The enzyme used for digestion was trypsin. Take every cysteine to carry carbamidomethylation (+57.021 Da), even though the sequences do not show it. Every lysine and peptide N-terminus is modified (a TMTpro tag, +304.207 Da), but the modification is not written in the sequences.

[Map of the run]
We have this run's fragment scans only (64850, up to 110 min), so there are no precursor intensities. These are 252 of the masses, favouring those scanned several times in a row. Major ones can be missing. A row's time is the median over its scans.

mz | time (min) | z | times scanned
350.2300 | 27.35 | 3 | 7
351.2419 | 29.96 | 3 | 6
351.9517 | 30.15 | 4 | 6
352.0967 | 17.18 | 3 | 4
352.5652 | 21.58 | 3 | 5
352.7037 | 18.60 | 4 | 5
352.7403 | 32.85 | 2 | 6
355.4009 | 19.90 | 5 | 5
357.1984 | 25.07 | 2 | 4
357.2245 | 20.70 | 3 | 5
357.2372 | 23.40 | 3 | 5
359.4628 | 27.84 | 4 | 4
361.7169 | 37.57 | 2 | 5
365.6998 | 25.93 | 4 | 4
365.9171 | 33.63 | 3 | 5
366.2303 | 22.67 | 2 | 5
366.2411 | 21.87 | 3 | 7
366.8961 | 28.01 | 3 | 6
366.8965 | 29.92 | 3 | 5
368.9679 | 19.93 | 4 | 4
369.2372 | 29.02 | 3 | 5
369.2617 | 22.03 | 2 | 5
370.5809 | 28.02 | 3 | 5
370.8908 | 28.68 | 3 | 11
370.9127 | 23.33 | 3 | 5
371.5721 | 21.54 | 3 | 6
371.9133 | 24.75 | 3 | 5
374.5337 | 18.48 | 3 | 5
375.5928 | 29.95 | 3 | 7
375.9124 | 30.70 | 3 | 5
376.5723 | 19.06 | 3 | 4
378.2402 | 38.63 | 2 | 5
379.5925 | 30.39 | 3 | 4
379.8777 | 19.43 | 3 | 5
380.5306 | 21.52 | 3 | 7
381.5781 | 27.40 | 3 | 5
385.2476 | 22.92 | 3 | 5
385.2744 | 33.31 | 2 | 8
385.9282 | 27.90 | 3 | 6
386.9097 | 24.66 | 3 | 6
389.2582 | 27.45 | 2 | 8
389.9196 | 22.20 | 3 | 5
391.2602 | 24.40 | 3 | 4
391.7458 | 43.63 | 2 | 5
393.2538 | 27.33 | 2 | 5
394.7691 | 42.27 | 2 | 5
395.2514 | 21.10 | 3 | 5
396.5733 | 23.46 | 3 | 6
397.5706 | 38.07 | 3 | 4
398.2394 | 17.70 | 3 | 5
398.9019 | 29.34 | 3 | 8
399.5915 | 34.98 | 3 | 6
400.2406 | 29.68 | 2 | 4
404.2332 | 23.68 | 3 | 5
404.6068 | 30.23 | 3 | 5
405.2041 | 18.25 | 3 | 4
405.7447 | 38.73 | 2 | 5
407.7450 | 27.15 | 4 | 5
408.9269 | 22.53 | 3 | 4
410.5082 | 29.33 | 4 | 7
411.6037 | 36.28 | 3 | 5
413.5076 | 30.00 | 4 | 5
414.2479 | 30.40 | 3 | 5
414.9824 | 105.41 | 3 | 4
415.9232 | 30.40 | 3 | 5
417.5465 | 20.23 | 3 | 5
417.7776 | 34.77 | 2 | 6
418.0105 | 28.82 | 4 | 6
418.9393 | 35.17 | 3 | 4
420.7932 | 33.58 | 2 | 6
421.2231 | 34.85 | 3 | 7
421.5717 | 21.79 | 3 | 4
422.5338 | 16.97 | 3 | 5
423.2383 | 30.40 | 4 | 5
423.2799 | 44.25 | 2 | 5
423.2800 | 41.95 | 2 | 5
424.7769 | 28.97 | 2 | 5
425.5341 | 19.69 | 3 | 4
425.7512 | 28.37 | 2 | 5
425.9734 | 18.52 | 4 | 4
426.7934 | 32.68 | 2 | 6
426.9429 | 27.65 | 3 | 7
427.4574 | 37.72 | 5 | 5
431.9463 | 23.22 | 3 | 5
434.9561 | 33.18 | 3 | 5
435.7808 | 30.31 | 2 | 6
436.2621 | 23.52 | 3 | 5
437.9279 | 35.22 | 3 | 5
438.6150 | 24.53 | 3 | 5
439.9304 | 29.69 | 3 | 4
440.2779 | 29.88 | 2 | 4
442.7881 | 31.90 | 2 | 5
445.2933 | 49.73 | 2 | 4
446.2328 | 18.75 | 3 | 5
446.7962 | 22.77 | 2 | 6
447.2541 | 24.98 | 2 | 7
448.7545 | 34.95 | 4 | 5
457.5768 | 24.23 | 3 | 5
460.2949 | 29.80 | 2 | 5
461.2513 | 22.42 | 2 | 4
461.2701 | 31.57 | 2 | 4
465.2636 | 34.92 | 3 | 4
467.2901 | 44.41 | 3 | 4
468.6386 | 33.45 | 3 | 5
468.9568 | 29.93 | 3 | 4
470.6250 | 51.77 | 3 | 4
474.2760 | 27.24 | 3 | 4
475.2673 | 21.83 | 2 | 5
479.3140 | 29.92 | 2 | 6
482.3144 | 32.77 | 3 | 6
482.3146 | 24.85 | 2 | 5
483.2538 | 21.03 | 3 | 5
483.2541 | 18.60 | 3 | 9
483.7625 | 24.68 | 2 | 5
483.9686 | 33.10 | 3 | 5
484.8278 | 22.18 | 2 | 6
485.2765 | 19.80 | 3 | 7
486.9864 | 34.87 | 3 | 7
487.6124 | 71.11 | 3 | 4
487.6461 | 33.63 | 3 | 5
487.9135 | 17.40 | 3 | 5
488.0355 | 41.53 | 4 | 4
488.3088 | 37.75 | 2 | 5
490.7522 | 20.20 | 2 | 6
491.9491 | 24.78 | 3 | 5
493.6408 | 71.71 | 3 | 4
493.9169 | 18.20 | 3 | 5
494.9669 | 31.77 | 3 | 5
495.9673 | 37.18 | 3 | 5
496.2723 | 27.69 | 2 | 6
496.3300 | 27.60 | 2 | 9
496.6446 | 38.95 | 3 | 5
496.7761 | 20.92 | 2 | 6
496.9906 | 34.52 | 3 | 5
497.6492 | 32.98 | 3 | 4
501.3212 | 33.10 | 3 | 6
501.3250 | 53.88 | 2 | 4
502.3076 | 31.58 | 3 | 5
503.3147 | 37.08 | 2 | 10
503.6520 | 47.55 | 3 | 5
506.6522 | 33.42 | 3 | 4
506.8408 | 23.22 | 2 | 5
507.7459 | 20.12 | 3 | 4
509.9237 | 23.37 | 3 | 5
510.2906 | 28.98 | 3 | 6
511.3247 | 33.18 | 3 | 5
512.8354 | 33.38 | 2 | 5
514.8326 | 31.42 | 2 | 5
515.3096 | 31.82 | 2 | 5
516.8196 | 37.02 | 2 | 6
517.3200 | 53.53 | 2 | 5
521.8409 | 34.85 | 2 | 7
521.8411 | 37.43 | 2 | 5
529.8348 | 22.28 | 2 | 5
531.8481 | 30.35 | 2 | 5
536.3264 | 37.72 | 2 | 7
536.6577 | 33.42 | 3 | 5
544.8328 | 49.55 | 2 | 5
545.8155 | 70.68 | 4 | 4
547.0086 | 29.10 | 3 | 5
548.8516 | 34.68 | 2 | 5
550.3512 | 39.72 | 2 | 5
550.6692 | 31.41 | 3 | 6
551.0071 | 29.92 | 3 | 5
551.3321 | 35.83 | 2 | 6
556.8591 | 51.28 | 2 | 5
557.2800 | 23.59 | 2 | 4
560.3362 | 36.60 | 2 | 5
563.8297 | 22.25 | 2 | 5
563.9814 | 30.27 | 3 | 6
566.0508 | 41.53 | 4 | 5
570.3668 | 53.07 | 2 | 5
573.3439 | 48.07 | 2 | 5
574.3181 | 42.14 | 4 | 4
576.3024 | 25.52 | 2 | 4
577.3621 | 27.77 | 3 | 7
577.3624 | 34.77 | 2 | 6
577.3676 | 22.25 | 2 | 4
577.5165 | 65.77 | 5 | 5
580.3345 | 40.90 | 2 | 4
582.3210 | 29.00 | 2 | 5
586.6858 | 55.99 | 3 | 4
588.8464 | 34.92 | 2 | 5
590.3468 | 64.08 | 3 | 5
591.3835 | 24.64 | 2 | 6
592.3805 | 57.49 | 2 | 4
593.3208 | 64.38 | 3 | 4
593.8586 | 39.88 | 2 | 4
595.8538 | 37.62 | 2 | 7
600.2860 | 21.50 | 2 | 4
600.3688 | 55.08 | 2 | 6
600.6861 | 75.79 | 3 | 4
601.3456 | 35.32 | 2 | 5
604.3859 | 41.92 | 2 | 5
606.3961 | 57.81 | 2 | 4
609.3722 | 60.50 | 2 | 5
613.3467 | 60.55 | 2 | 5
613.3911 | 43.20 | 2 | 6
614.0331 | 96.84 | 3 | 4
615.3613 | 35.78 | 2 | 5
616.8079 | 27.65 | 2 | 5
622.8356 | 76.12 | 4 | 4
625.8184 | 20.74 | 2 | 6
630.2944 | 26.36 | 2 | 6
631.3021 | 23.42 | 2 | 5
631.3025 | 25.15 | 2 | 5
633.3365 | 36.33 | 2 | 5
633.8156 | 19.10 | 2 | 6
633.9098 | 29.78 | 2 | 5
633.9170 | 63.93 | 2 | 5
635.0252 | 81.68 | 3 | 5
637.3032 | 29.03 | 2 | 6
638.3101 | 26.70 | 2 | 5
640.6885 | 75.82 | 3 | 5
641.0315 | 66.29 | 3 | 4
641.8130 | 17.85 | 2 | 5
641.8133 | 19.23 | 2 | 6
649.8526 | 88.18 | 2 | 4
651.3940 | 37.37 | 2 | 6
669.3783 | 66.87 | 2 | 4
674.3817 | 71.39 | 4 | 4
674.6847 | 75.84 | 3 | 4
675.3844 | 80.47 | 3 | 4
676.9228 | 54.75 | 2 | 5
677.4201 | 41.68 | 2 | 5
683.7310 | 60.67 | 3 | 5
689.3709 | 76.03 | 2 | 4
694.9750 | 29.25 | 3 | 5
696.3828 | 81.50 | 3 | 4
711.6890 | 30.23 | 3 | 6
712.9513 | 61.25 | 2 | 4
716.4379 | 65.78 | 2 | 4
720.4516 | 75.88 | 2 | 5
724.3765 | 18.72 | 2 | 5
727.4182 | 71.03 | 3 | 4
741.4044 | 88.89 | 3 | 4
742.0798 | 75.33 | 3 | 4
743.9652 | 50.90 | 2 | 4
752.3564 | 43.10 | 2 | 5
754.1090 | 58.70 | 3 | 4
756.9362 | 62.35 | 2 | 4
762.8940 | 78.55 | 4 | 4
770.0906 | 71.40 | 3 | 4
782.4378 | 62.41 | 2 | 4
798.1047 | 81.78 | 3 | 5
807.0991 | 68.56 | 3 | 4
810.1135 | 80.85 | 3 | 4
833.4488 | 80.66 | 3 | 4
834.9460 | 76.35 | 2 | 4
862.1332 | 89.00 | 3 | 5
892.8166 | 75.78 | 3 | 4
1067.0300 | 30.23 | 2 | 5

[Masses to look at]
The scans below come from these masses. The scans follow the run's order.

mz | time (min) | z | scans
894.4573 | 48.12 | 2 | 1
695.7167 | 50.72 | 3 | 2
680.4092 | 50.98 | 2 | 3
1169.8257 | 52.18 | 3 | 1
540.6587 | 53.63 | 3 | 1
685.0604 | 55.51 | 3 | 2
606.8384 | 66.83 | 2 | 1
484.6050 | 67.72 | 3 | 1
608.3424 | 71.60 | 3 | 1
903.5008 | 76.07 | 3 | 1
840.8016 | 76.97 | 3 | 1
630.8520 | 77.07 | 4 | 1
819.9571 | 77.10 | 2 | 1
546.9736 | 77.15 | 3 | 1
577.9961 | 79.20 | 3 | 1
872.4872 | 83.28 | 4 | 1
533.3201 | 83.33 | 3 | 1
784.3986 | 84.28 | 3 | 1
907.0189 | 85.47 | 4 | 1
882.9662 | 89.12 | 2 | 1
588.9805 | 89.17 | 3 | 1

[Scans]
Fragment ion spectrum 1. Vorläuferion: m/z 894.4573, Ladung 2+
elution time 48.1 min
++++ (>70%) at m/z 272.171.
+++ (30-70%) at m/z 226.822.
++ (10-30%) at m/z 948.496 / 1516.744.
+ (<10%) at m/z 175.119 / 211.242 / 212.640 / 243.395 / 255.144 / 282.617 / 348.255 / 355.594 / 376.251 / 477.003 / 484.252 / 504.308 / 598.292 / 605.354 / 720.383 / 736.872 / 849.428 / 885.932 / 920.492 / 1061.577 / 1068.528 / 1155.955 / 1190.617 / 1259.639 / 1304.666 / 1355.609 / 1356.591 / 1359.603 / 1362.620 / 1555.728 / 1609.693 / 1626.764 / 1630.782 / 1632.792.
Suggested sequence: AQTDEVLENPDPR
Certainty: 99%
Ion assignments: y1 at 175.119; y2-NH3 at 255.144; y2 at 272.171; a1 at 348.255; b1 at 376.251; y4 at 484.252; b2 at 504.308; y5 at 598.292; b3 at 605.354; b4 at 720.383; b5 at 849.428; b6 at 948.496; b7 at 1061.577; y9 at 1068.528; b8 at 1190.617; b9 at 1304.666; b11 at 1516.744

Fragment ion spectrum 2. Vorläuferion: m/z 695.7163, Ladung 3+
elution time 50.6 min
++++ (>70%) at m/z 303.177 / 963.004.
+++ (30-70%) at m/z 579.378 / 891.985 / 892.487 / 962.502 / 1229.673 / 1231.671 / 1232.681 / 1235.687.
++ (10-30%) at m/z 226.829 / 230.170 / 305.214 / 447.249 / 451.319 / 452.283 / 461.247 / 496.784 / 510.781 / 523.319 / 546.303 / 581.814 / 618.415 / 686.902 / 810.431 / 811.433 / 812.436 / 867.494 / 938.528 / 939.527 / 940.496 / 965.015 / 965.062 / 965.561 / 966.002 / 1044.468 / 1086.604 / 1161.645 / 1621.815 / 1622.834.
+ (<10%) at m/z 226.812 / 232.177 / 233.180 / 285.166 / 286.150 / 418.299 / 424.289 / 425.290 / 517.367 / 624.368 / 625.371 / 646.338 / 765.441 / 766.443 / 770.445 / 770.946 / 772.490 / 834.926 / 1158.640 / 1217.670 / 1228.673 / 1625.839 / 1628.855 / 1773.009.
Suggested sequence: LVTPGIRPQGSEAGDQR
Certainty: 80%
Ion assignments: y2-H2O at 285.166; y2-NH3 at 286.150; y2 at 303.177; intact tag at 305.214; b1 at 418.299; b2 at 517.367; b3 at 618.415; b12^2+ at 770.445; b12^2+ isotope at 770.946; b5 at 772.490; b15^2+ at 891.985; b15^2+ isotope at 892.487; y10 at 1044.468
Another precursor seems to contribute: FATADGAK/2 at m/z 694.90, with y1 at 451.319; b2 at 523.319; y3 at 579.378; b3 at 624.368; y5 at 765.441; b5 at 810.431

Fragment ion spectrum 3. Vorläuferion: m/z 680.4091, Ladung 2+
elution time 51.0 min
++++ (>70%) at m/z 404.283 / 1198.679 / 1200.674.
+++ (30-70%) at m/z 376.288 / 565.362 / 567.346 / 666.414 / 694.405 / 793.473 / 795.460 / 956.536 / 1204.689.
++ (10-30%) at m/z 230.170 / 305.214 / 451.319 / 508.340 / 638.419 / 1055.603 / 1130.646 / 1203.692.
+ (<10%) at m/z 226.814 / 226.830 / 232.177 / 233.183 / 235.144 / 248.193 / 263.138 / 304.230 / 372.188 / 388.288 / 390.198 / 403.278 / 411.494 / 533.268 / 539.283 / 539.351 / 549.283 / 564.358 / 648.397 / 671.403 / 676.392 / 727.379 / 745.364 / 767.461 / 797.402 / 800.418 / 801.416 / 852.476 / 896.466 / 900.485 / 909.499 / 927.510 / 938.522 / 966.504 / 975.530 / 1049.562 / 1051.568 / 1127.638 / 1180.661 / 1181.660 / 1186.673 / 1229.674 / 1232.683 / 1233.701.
Suggested sequence: VYVEGGK
Certainty: 99%
Ion assignments: internal YV-CO at 235.144; internal YV at 263.138; intact tag at 305.214; a1 at 376.288; b1 at 404.283; y1 at 451.319; y2 at 508.340; a2 at 539.351; y3 at 565.362; b2 at 567.346; a3 at 638.419; b3 at 666.414; precursor-H2O^2+ at 671.403; y4-H2O at 676.392; y4 at 694.405; a4 at 767.461; y5 at 793.473; b4 at 795.460; b5 at 852.476; b6 at 909.499; y6-H2O at 938.522; y6 at 956.536

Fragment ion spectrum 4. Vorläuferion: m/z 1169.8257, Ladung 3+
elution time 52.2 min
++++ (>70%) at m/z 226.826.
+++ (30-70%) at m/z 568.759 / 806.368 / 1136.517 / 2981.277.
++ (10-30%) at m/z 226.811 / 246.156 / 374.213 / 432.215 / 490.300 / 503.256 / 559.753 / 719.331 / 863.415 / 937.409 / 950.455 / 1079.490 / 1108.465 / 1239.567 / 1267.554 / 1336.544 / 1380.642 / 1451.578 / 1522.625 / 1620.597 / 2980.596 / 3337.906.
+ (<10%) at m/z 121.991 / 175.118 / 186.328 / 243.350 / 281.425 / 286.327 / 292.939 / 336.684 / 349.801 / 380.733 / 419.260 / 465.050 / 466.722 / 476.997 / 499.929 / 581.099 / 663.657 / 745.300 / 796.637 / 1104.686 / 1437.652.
Suggested sequence: NASNDGSEGMLGAGTGM(+15.99)DAN(+0.98)GGNGNMSSEEQAR
Certainty: 80%
Alternative assignments: NASNDGSEGMLGAGTGM(+15.99)DANGGN(+0.98)GNMSSEEQAR [10%]
Ion assignments (best match): y1 at 175.118; y2 at 246.156; y3 at 374.213; b1 at 419.260; b2 at 490.300; y4 at 503.256; y6 at 719.331; y7 at 806.368; b6 at 863.415; y8 at 937.409; b7 at 950.455; b8 at 1079.490; y10 at 1108.465; b9 at 1136.517; a10 at 1239.567; b10 at 1267.554; y13 at 1336.544; b11 at 1380.642; b12 at 1437.652; y14 at 1451.578; y15 at 1522.625; y16-NH3 at 1620.597

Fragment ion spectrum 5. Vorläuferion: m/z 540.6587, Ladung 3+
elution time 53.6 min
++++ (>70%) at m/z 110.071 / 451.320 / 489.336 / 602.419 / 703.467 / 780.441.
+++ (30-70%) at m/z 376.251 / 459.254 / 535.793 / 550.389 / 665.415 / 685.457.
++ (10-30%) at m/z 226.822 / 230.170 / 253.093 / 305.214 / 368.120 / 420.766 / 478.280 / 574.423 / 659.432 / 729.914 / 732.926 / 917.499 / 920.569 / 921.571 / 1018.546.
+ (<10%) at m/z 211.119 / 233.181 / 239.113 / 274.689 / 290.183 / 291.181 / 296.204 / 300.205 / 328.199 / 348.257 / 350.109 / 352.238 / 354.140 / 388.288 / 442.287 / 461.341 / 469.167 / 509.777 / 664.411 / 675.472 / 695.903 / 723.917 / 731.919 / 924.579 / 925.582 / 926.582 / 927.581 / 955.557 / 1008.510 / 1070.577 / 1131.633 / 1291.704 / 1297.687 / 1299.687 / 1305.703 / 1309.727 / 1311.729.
Suggested sequence: ALLTHDDVK
Certainty: 99%
Ion assignments: immonium H at 110.071; internal TH-CO at 211.119; internal TH at 239.113; internal HD at 253.093; intact tag at 305.214; a1 at 348.257; internal THD at 354.140; internal HDD at 368.120; b1 at 376.251; b5^2+ at 420.766; y1 at 451.320; y5^2+ at 459.254; a2 at 461.341; internal THDD at 469.167; b6^2+ at 478.280; b2 at 489.336; y6^2+ at 509.777; b7^2+ at 535.793; y2 at 550.389; a3 at 574.423; b3 at 602.419; y3 at 665.415; a4 at 675.472; b4-H2O at 685.457; b4 at 703.467; y4 at 780.441; y5 at 917.499; b6 at 955.557; y6 at 1018.546; b7 at 1070.577; y7 at 1131.633

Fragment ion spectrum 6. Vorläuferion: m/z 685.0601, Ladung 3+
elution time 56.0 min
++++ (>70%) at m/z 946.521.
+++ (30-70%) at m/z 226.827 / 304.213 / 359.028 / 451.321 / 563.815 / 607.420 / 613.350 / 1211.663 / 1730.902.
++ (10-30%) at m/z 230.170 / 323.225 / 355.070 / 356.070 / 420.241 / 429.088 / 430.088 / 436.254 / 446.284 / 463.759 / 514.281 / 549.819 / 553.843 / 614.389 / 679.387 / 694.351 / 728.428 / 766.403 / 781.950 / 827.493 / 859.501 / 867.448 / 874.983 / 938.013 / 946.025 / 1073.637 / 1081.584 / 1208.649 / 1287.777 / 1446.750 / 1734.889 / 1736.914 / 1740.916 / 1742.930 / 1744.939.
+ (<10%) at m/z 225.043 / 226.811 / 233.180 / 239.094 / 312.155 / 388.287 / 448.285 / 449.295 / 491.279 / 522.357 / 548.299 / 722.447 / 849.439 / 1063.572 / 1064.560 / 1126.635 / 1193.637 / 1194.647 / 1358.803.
Suggested sequence: GEGFATLTIHDKR
Certainty: 99%
Ion assignments: y2^2+ at 304.213; b2 at 491.279; b3 at 548.299; y2 at 607.420; precursor-NH3^3+ at 679.387; y3 at 722.447; b5 at 766.403; y11^2+ at 781.950; b6-H2O at 849.439; y4 at 859.501; b6 at 867.448; b8-H2O at 1063.572; y6 at 1073.637; b8 at 1081.584; y8 at 1287.777; y9 at 1358.803; b11 at 1446.750

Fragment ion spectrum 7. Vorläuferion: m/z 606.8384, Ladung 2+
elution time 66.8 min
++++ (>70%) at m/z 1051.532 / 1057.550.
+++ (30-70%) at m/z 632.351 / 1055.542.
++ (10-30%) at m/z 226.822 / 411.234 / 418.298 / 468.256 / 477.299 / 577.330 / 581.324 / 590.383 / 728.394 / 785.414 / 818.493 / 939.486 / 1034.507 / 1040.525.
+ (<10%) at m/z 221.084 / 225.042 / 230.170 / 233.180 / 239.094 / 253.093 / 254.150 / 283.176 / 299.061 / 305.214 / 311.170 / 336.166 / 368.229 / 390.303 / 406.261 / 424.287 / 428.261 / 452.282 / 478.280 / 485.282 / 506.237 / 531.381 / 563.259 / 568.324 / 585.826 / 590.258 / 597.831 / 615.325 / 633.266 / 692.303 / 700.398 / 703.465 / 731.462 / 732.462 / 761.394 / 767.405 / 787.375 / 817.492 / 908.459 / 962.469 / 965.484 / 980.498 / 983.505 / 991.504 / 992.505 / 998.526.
Suggested sequence: FEFGPGVR
Certainty: 99%
Ion assignments: internal PGV at 254.150; intact tag at 305.214; internal GPGV at 311.170; y4-NH3 at 411.234; a1 at 424.287; y4 at 428.261; b1 at 452.282; y5-NH3 at 468.256; y5 at 485.282; b2 at 581.324; precursor-H2O^2+ at 597.831; y6-NH3 at 615.325; y6 at 632.351; a3 at 700.398; b3 at 728.394; y7 at 761.394; b4-H2O at 767.405; b4 at 785.414; b6 at 939.486

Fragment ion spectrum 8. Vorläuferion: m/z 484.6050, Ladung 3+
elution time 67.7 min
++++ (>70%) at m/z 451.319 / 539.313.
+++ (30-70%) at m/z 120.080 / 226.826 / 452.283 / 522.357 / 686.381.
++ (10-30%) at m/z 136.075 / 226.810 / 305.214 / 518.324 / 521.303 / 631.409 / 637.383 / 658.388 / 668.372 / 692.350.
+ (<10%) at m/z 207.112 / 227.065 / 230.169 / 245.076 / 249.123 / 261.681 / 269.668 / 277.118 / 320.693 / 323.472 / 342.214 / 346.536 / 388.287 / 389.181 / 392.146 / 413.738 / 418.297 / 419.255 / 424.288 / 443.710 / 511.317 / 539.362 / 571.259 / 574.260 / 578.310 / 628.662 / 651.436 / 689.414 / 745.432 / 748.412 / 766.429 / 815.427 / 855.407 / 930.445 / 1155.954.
Suggested sequence: FSFEDAK
Certainty: 99%
Ion assignments: immonium F at 120.080; internal ED-H2O at 227.065; internal ED at 245.076; internal FE-CO at 249.123; y2^2+ at 261.681; internal FE at 277.118; intact tag at 305.214; internal FED at 392.146; a1 at 424.288; y1 at 451.319; b1 at 452.283; a2 at 511.317; b2-H2O at 521.303; y2 at 522.357; b2 at 539.313; y3 at 637.383; a3 at 658.388; b3-H2O at 668.372; b3 at 686.381; y4-H2O at 748.412; y4 at 766.429; b4 at 815.427; b5 at 930.445

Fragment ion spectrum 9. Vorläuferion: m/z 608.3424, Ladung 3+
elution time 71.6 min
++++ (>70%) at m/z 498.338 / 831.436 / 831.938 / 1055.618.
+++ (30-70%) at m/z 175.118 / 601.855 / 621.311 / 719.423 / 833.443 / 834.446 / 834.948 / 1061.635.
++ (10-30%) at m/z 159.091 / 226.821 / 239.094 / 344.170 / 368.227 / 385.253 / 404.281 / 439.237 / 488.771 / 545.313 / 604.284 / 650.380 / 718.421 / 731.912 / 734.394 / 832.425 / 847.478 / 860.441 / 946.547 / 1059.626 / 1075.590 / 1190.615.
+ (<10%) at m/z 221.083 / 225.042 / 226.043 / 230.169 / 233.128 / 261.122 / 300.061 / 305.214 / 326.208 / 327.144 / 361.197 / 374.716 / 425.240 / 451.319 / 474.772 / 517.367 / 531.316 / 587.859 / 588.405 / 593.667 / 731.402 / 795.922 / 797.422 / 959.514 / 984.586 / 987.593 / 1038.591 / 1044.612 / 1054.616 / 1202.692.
Suggested sequence: TARDEVILPYWR
Certainty: 99%
Ion assignments: immonium W at 159.091; y1 at 175.118; intact tag at 305.214; y2-NH3 at 344.170; y2 at 361.197; b4^2+ at 374.716; b5^2+ at 439.237; b6^2+ at 488.771; b7^2+ at 545.313; b8^2+ at 601.855; y4-NH3 at 604.284; y4 at 621.311; b9^2+ at 650.380; b4-NH3 at 731.402; b10^2+ at 731.912; y5 at 734.394; y6 at 847.478; b5-NH3 at 860.441; y7 at 946.547; b6-NH3 at 959.514; y8 at 1075.590; y9 at 1190.615; b8 at 1202.692

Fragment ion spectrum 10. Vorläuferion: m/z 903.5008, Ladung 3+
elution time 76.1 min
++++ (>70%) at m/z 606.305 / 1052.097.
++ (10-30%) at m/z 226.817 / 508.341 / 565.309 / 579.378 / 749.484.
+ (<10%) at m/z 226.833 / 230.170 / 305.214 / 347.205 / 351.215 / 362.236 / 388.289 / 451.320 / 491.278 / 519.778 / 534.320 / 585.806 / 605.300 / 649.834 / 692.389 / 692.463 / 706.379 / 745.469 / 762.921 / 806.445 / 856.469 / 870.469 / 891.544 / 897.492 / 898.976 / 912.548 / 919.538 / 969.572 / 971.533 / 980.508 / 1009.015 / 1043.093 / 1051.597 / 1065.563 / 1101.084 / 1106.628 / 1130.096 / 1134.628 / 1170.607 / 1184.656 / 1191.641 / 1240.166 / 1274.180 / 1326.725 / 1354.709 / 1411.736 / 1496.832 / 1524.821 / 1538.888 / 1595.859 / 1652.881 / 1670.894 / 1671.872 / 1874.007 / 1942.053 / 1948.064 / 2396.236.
Suggested sequence: GEDPPRVDQLISQGYGLAGK
Certainty: 99%
Ion assignments: intact tag at 305.214; internal PPR at 351.215; b1 at 362.236; y1 at 451.320; b2 at 491.278; y2 at 508.341; b7-NH3^2+ at 519.778; internal PPRVD at 565.309; y3 at 579.378; b8^2+ at 585.806; b3 at 606.305; b9^2+ at 649.834; y4 at 692.463; b10^2+ at 706.379; y5 at 749.484; b11^2+ at 762.921; b13^2+ at 870.469; precursor-H2O^3+ at 897.492; b14^2+ at 898.976; y6 at 912.548; y7 at 969.572; b15^2+ at 980.508; b16^2+ at 1009.015; y17-H2O^2+ at 1043.093; y17^2+ at 1052.097; b17^2+ at 1065.563; b18^2+ at 1101.084; b8 at 1170.607; y9 at 1184.656; a11 at 1496.832; b11 at 1524.821; y12 at 1538.888

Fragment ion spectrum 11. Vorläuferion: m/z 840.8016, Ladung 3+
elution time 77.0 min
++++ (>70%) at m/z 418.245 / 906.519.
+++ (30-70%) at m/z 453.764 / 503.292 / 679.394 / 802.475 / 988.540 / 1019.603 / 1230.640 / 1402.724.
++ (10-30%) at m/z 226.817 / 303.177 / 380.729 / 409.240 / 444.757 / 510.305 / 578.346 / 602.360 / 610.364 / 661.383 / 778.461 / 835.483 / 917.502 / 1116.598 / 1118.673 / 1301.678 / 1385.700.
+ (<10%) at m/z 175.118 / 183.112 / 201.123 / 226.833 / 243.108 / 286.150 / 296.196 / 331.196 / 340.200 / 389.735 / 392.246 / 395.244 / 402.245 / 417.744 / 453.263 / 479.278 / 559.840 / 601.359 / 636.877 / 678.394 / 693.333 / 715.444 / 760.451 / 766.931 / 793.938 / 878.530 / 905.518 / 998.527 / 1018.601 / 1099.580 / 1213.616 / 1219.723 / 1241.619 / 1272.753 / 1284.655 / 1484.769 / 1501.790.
Suggested sequence: SSVTVGALVTANQADSLVTVQR
Certainty: 99%
Ion assignments: y1 at 175.118; internal VT-H2O at 183.112; internal VT at 201.123; internal NQ at 243.108; y2-NH3 at 286.150; y2 at 303.177; b1 at 392.246; y3 at 402.245; b2 at 479.278; y4 at 503.292; b3 at 578.346; y5 at 602.360; b4-H2O at 661.383; b4 at 679.394; y6 at 715.444; b5-H2O at 760.451; b5 at 778.461; y7 at 802.475; b6 at 835.483; a7 at 878.530; b7 at 906.519; y8 at 917.502; y9 at 988.540; b8 at 1019.603; y10-NH3 at 1099.580; y10 at 1116.598; b9 at 1118.673; y11-NH3 at 1213.616; b10 at 1219.723; y11 at 1230.640; b11-H2O at 1272.753; y12-NH3 at 1284.655; y12 at 1301.678; y13-NH3 at 1385.700; y13 at 1402.724; y14-NH3 at 1484.769; y14 at 1501.790

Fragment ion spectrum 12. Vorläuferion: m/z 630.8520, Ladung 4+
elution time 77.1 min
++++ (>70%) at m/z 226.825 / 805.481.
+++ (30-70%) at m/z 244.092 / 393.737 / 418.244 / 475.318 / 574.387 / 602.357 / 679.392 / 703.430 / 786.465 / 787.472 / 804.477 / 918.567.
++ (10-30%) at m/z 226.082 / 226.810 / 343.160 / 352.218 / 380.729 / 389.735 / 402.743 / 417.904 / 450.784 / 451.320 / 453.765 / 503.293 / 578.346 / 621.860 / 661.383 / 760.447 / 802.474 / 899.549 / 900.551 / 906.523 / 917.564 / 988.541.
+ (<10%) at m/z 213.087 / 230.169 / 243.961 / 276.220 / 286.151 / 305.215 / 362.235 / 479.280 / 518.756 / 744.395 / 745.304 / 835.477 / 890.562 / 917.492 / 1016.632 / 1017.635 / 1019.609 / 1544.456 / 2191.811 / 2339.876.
The same neutral mass as scan 11, in a different charge state and at about the same time. Recurring here: that scan's b6, b7, b8, y4, y5, y7, y8 and y9.
Suggested sequence: SSVTVGALVTANQADSLVTVQR
Certainty: 99%
Ion assignments: y2-NH3 at 286.151; intact tag at 305.215; b2 at 479.280; y4 at 503.293; b3 at 578.346; y5 at 602.357; b4-H2O at 661.383; b4 at 679.392; b5-H2O at 760.447; y7 at 802.474; b6 at 835.477; b7 at 906.523; y8 at 917.492; y9 at 988.541; b8 at 1019.609

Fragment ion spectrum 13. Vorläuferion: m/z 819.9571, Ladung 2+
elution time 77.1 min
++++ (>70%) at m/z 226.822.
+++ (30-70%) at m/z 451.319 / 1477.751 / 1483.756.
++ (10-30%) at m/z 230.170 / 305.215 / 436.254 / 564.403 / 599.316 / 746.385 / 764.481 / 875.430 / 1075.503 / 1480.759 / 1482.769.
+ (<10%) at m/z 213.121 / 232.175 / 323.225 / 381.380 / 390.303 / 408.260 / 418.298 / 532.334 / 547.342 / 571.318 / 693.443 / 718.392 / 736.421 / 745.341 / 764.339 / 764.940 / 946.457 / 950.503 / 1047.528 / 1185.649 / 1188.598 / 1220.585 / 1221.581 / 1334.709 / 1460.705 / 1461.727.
Suggested sequence: MYFEAELK
Certainty: 99%
Ion assignments: intact tag at 305.215; a1 at 408.260; b1 at 436.254; y1 at 451.319; y2 at 564.403; a2 at 571.318; b2 at 599.316; y3 at 693.443; a3 at 718.392; b3 at 746.385; y4 at 764.481; b4 at 875.430; b5 at 946.457; b6 at 1075.503; y7-H2O at 1185.649; b7 at 1188.598

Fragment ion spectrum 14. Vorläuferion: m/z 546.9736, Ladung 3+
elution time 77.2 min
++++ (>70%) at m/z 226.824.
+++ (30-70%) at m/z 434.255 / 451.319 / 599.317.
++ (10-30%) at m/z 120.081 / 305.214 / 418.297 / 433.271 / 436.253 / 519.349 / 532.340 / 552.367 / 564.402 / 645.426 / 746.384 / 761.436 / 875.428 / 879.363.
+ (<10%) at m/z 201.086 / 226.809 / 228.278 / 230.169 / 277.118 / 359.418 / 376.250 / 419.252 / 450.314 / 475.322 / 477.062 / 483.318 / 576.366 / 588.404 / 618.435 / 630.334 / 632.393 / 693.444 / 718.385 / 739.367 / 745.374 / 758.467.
Same neutral mass as scan 13, in a different charge state and at about the same time. The peaks in common include that scan's b1, b2, b3, b4, y1, y2 and y3.
Suggested sequence: MYFEAELK
Certainty: 99%
Ion assignments: immonium F at 120.081; intact tag at 305.214; b1 at 436.253; y1 at 451.319; y2 at 564.402; b2 at 599.317; y3 at 693.444; a3 at 718.385; b3 at 746.384; b4 at 875.428

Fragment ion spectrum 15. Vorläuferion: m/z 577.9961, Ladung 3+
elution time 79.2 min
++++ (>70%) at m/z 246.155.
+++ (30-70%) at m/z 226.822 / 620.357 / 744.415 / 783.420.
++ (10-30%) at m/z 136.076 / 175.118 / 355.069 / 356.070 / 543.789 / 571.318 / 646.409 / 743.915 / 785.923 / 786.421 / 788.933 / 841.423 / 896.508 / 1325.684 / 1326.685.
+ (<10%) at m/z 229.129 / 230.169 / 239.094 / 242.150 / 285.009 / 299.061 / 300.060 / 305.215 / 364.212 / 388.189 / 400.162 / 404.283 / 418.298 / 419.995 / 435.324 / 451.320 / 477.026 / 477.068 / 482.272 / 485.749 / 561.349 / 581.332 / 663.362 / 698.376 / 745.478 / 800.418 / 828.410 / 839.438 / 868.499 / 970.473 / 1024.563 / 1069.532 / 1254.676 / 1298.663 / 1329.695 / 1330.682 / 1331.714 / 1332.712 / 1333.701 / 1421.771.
Suggested sequence: LLDVMERPLDAR
Certainty: 99%
Ion assignments: y1 at 175.118; y2-NH3 at 229.129; y2 at 246.155; intact tag at 305.215; y6^2+ at 364.212; b1 at 418.298; internal RPLD at 482.272; y9^2+ at 543.789; y5 at 571.318; b7^2+ at 581.332; b3 at 646.409; b10^2+ at 743.915; b10^2+ isotope at 744.415; b4 at 745.478; y7-NH3 at 839.438; y8-NH3 at 970.473

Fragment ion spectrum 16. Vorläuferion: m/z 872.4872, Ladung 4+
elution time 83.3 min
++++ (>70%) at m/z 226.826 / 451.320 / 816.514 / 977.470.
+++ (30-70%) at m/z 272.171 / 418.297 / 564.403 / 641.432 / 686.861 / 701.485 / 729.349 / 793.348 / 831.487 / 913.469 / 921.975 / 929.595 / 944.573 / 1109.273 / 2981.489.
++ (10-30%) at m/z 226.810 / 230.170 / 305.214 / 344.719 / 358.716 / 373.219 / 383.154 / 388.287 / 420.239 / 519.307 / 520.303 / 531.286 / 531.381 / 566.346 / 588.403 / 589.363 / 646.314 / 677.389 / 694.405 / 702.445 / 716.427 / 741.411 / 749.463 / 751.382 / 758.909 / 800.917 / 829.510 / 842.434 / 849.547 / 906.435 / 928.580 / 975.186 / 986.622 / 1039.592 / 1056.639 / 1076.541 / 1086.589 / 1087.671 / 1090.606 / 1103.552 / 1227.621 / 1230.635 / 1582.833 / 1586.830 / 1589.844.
Suggested sequence: DFKEEDEVQNFTDKWVLK
Certainty: 99%
Ion assignments: intact tag at 305.214; b1 at 420.239; y1 at 451.320; y2 at 564.403; y5^2+ at 641.432; b6^2+ at 686.861; y7^2+ at 749.463; b7^2+ at 751.382; b8^2+ at 800.917; y4 at 849.547; b10-NH3^2+ at 913.469; b10^2+ at 921.975; b16^3+ at 975.186; b13^2+ at 1103.552; b8-H2O at 1582.833
Another precursor seems to contribute: SQPVLVQPGQTGAMNSTLWVGPEIQDK/4 at m/z 872.97, with b2 at 520.303; y2 at 566.346; y3 at 694.405; b4 at 716.427; b5 at 829.510; b6 at 928.580; b7 at 1056.639; y7 at 1090.606

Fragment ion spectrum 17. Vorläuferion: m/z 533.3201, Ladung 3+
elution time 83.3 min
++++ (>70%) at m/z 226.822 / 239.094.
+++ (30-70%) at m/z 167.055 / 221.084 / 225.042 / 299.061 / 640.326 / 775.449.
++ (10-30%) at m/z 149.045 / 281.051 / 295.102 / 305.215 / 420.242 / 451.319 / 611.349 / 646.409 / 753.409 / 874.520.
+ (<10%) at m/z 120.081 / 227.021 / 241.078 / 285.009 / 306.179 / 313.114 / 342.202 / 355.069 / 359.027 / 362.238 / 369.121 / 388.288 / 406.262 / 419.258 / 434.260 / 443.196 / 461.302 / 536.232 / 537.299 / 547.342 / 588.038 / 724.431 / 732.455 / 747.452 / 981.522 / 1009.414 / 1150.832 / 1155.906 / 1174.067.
Suggested sequence: DILEVICK
Certainty: 99%
Ion assignments: intact tag at 305.215; y2^2+ at 306.179; b1 at 420.242; y1 at 451.319; y2 at 611.349; b3 at 646.409; y3 at 724.431; a4 at 747.452; b4 at 775.449; b5 at 874.520

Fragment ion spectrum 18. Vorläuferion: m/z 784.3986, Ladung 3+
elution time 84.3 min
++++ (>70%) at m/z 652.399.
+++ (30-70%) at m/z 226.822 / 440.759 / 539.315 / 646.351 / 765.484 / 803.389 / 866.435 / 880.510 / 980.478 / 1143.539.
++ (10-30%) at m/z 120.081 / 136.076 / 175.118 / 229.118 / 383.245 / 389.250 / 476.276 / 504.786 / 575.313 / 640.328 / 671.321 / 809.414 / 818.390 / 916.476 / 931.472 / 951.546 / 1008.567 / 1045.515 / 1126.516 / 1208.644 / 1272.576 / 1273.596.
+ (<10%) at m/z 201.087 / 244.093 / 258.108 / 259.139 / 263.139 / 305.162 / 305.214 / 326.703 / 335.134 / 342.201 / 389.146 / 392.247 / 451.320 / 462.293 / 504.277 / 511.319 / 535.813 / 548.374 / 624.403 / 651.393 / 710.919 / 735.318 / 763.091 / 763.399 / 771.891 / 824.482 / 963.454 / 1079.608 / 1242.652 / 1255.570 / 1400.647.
Suggested sequence: SFLLDAGAEYNGYAADLTR
Certainty: 99%
Ion assignments: immonium F at 120.081; immonium Y at 136.076; y1 at 175.118; internal AE at 201.087; internal LD at 229.118; internal DAG at 244.093; internal GAE at 258.108; y2-NH3 at 259.139; intact tag at 305.214; internal YNG at 335.134; internal LLD at 342.201; y3 at 389.250; b1 at 392.247; y4 at 504.277; a2 at 511.319; b2 at 539.315; y5 at 575.313; a3 at 624.403; y6 at 646.351; b3 at 652.399; b4 at 765.484; y7 at 809.414; y8 at 866.435; b5 at 880.510; b6 at 951.546; y9-NH3 at 963.454; y9 at 980.478; b7 at 1008.567; b8 at 1079.608; y10-NH3 at 1126.516; y10 at 1143.539; b9 at 1208.644; y11 at 1272.576; y13 at 1400.647

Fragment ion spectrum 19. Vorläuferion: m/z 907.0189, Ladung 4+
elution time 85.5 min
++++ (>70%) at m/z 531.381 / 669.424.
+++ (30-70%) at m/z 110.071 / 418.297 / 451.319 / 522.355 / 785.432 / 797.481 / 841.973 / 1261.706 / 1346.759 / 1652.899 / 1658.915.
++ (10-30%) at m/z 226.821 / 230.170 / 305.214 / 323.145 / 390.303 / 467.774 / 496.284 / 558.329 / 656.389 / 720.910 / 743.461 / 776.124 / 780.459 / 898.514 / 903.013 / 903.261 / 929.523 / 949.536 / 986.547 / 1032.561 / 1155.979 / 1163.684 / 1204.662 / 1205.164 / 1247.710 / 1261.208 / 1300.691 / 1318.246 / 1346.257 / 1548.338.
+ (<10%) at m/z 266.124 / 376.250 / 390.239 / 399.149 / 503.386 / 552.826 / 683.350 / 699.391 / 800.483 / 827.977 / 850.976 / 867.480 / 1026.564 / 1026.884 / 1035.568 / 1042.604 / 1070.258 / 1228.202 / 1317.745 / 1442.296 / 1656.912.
Suggested sequence: LIPDGELEEPLIIRPTSETIIGHQFAK
Certainty: 99%
Ion assignments: immonium H at 110.071; internal HQ at 266.124; intact tag at 305.214; internal GHQ at 323.145; a1 at 390.303; internal PDGE at 399.149; b1 at 418.297; y1 at 451.319; y5^2+ at 467.774; y6^2+ at 496.284; a2 at 503.386; y2 at 522.355; b2 at 531.381; y7^2+ at 552.826; y3 at 669.424; b4 at 743.461; y4-NH3 at 780.459; y4 at 797.481; b5 at 800.483; b6 at 929.523; b7 at 1042.604; b19^2+ at 1204.662; b19^2+ isotope at 1205.164; b20^2+ at 1261.208; b20^2+ isotope at 1261.706; b9 at 1300.691; b21^2+ at 1317.745; b21^2+ isotope at 1318.246; b22^2+ at 1346.257

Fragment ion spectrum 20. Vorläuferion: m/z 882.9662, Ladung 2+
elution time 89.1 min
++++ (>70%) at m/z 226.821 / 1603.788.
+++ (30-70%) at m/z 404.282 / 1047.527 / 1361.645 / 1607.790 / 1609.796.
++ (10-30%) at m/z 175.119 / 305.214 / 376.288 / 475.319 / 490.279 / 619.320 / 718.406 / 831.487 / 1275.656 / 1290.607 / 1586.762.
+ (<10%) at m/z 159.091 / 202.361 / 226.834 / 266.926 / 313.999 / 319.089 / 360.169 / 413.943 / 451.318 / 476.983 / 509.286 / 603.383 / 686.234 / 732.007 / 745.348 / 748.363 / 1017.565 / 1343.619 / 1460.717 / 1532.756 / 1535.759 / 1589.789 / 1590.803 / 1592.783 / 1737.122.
Suggested sequence: VAGADLWEELMAR
Certainty: 99%
Ion assignments: immonium W at 159.091; y1 at 175.119; intact tag at 305.214; y3-NH3 at 360.169; a1 at 376.288; b1 at 404.282; b2 at 475.319; y4 at 490.279; b4 at 603.383; y5 at 619.320; b5 at 718.406; y6 at 748.363; b6 at 831.487; b7 at 1017.565; y8 at 1047.527; b9 at 1275.656; y11 at 1290.607; y12 at 1361.645; b12 at 1590.803

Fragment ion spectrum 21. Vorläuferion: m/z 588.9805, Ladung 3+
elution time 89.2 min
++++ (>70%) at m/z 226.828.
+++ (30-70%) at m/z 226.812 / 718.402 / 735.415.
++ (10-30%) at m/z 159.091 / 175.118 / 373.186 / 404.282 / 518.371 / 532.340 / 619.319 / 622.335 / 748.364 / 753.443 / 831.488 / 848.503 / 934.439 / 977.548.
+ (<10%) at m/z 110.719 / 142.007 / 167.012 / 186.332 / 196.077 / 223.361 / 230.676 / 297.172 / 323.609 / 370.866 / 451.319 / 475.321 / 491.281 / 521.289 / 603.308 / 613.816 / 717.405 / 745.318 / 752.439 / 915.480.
The same neutral mass as scan 20, at another charge and at about the same time. The peaks in common include scan 20's b1, b2, b5, b6, y1, y5 and y6.
Suggested sequence: VAGADLWEELMAR
Certainty: 99%
Ion assignments: immonium W at 159.091; y1 at 175.118; b1 at 404.282; b2 at 475.321; b3 at 532.340; y5 at 619.319; b5 at 718.402; y6 at 748.364; b6 at 831.488; y7 at 934.439

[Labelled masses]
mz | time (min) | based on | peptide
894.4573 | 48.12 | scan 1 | AQTDEVLENPDPR
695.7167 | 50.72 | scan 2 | LVTPGIRPQGSEAGDQR (uncertain)
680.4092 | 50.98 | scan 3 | VYVEGGK
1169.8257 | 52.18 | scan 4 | NASNDGSEGMLGAGTGM(+15.99)DAN(+0.98)GGNGNMSSEEQAR (uncertain)
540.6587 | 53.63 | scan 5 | ALLTHDDVK
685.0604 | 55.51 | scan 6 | GEGFATLTIHDKR
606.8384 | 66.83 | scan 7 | FEFGPGVR
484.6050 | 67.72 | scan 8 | FSFEDAK
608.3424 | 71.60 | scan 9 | TARDEVILPYWR
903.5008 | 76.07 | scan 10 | GEDPPRVDQLISQGYGLAGK
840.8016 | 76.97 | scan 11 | SSVTVGALVTANQADSLVTVQR
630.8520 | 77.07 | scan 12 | SSVTVGALVTANQADSLVTVQR
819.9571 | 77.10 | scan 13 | MYFEAELK
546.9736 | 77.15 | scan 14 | MYFEAELK
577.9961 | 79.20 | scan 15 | LLDVMERPLDAR
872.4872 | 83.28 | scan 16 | DFKEEDEVQNFTDKWVLK
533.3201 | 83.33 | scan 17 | DILEVICK
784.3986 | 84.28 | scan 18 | SFLLDAGAEYNGYAADLTR
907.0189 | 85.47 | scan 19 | LIPDGELEEPLIIRPTSETIIGHQFAK
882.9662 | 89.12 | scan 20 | VAGADLWEELMAR
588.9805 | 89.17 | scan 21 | VAGADLWEELMAR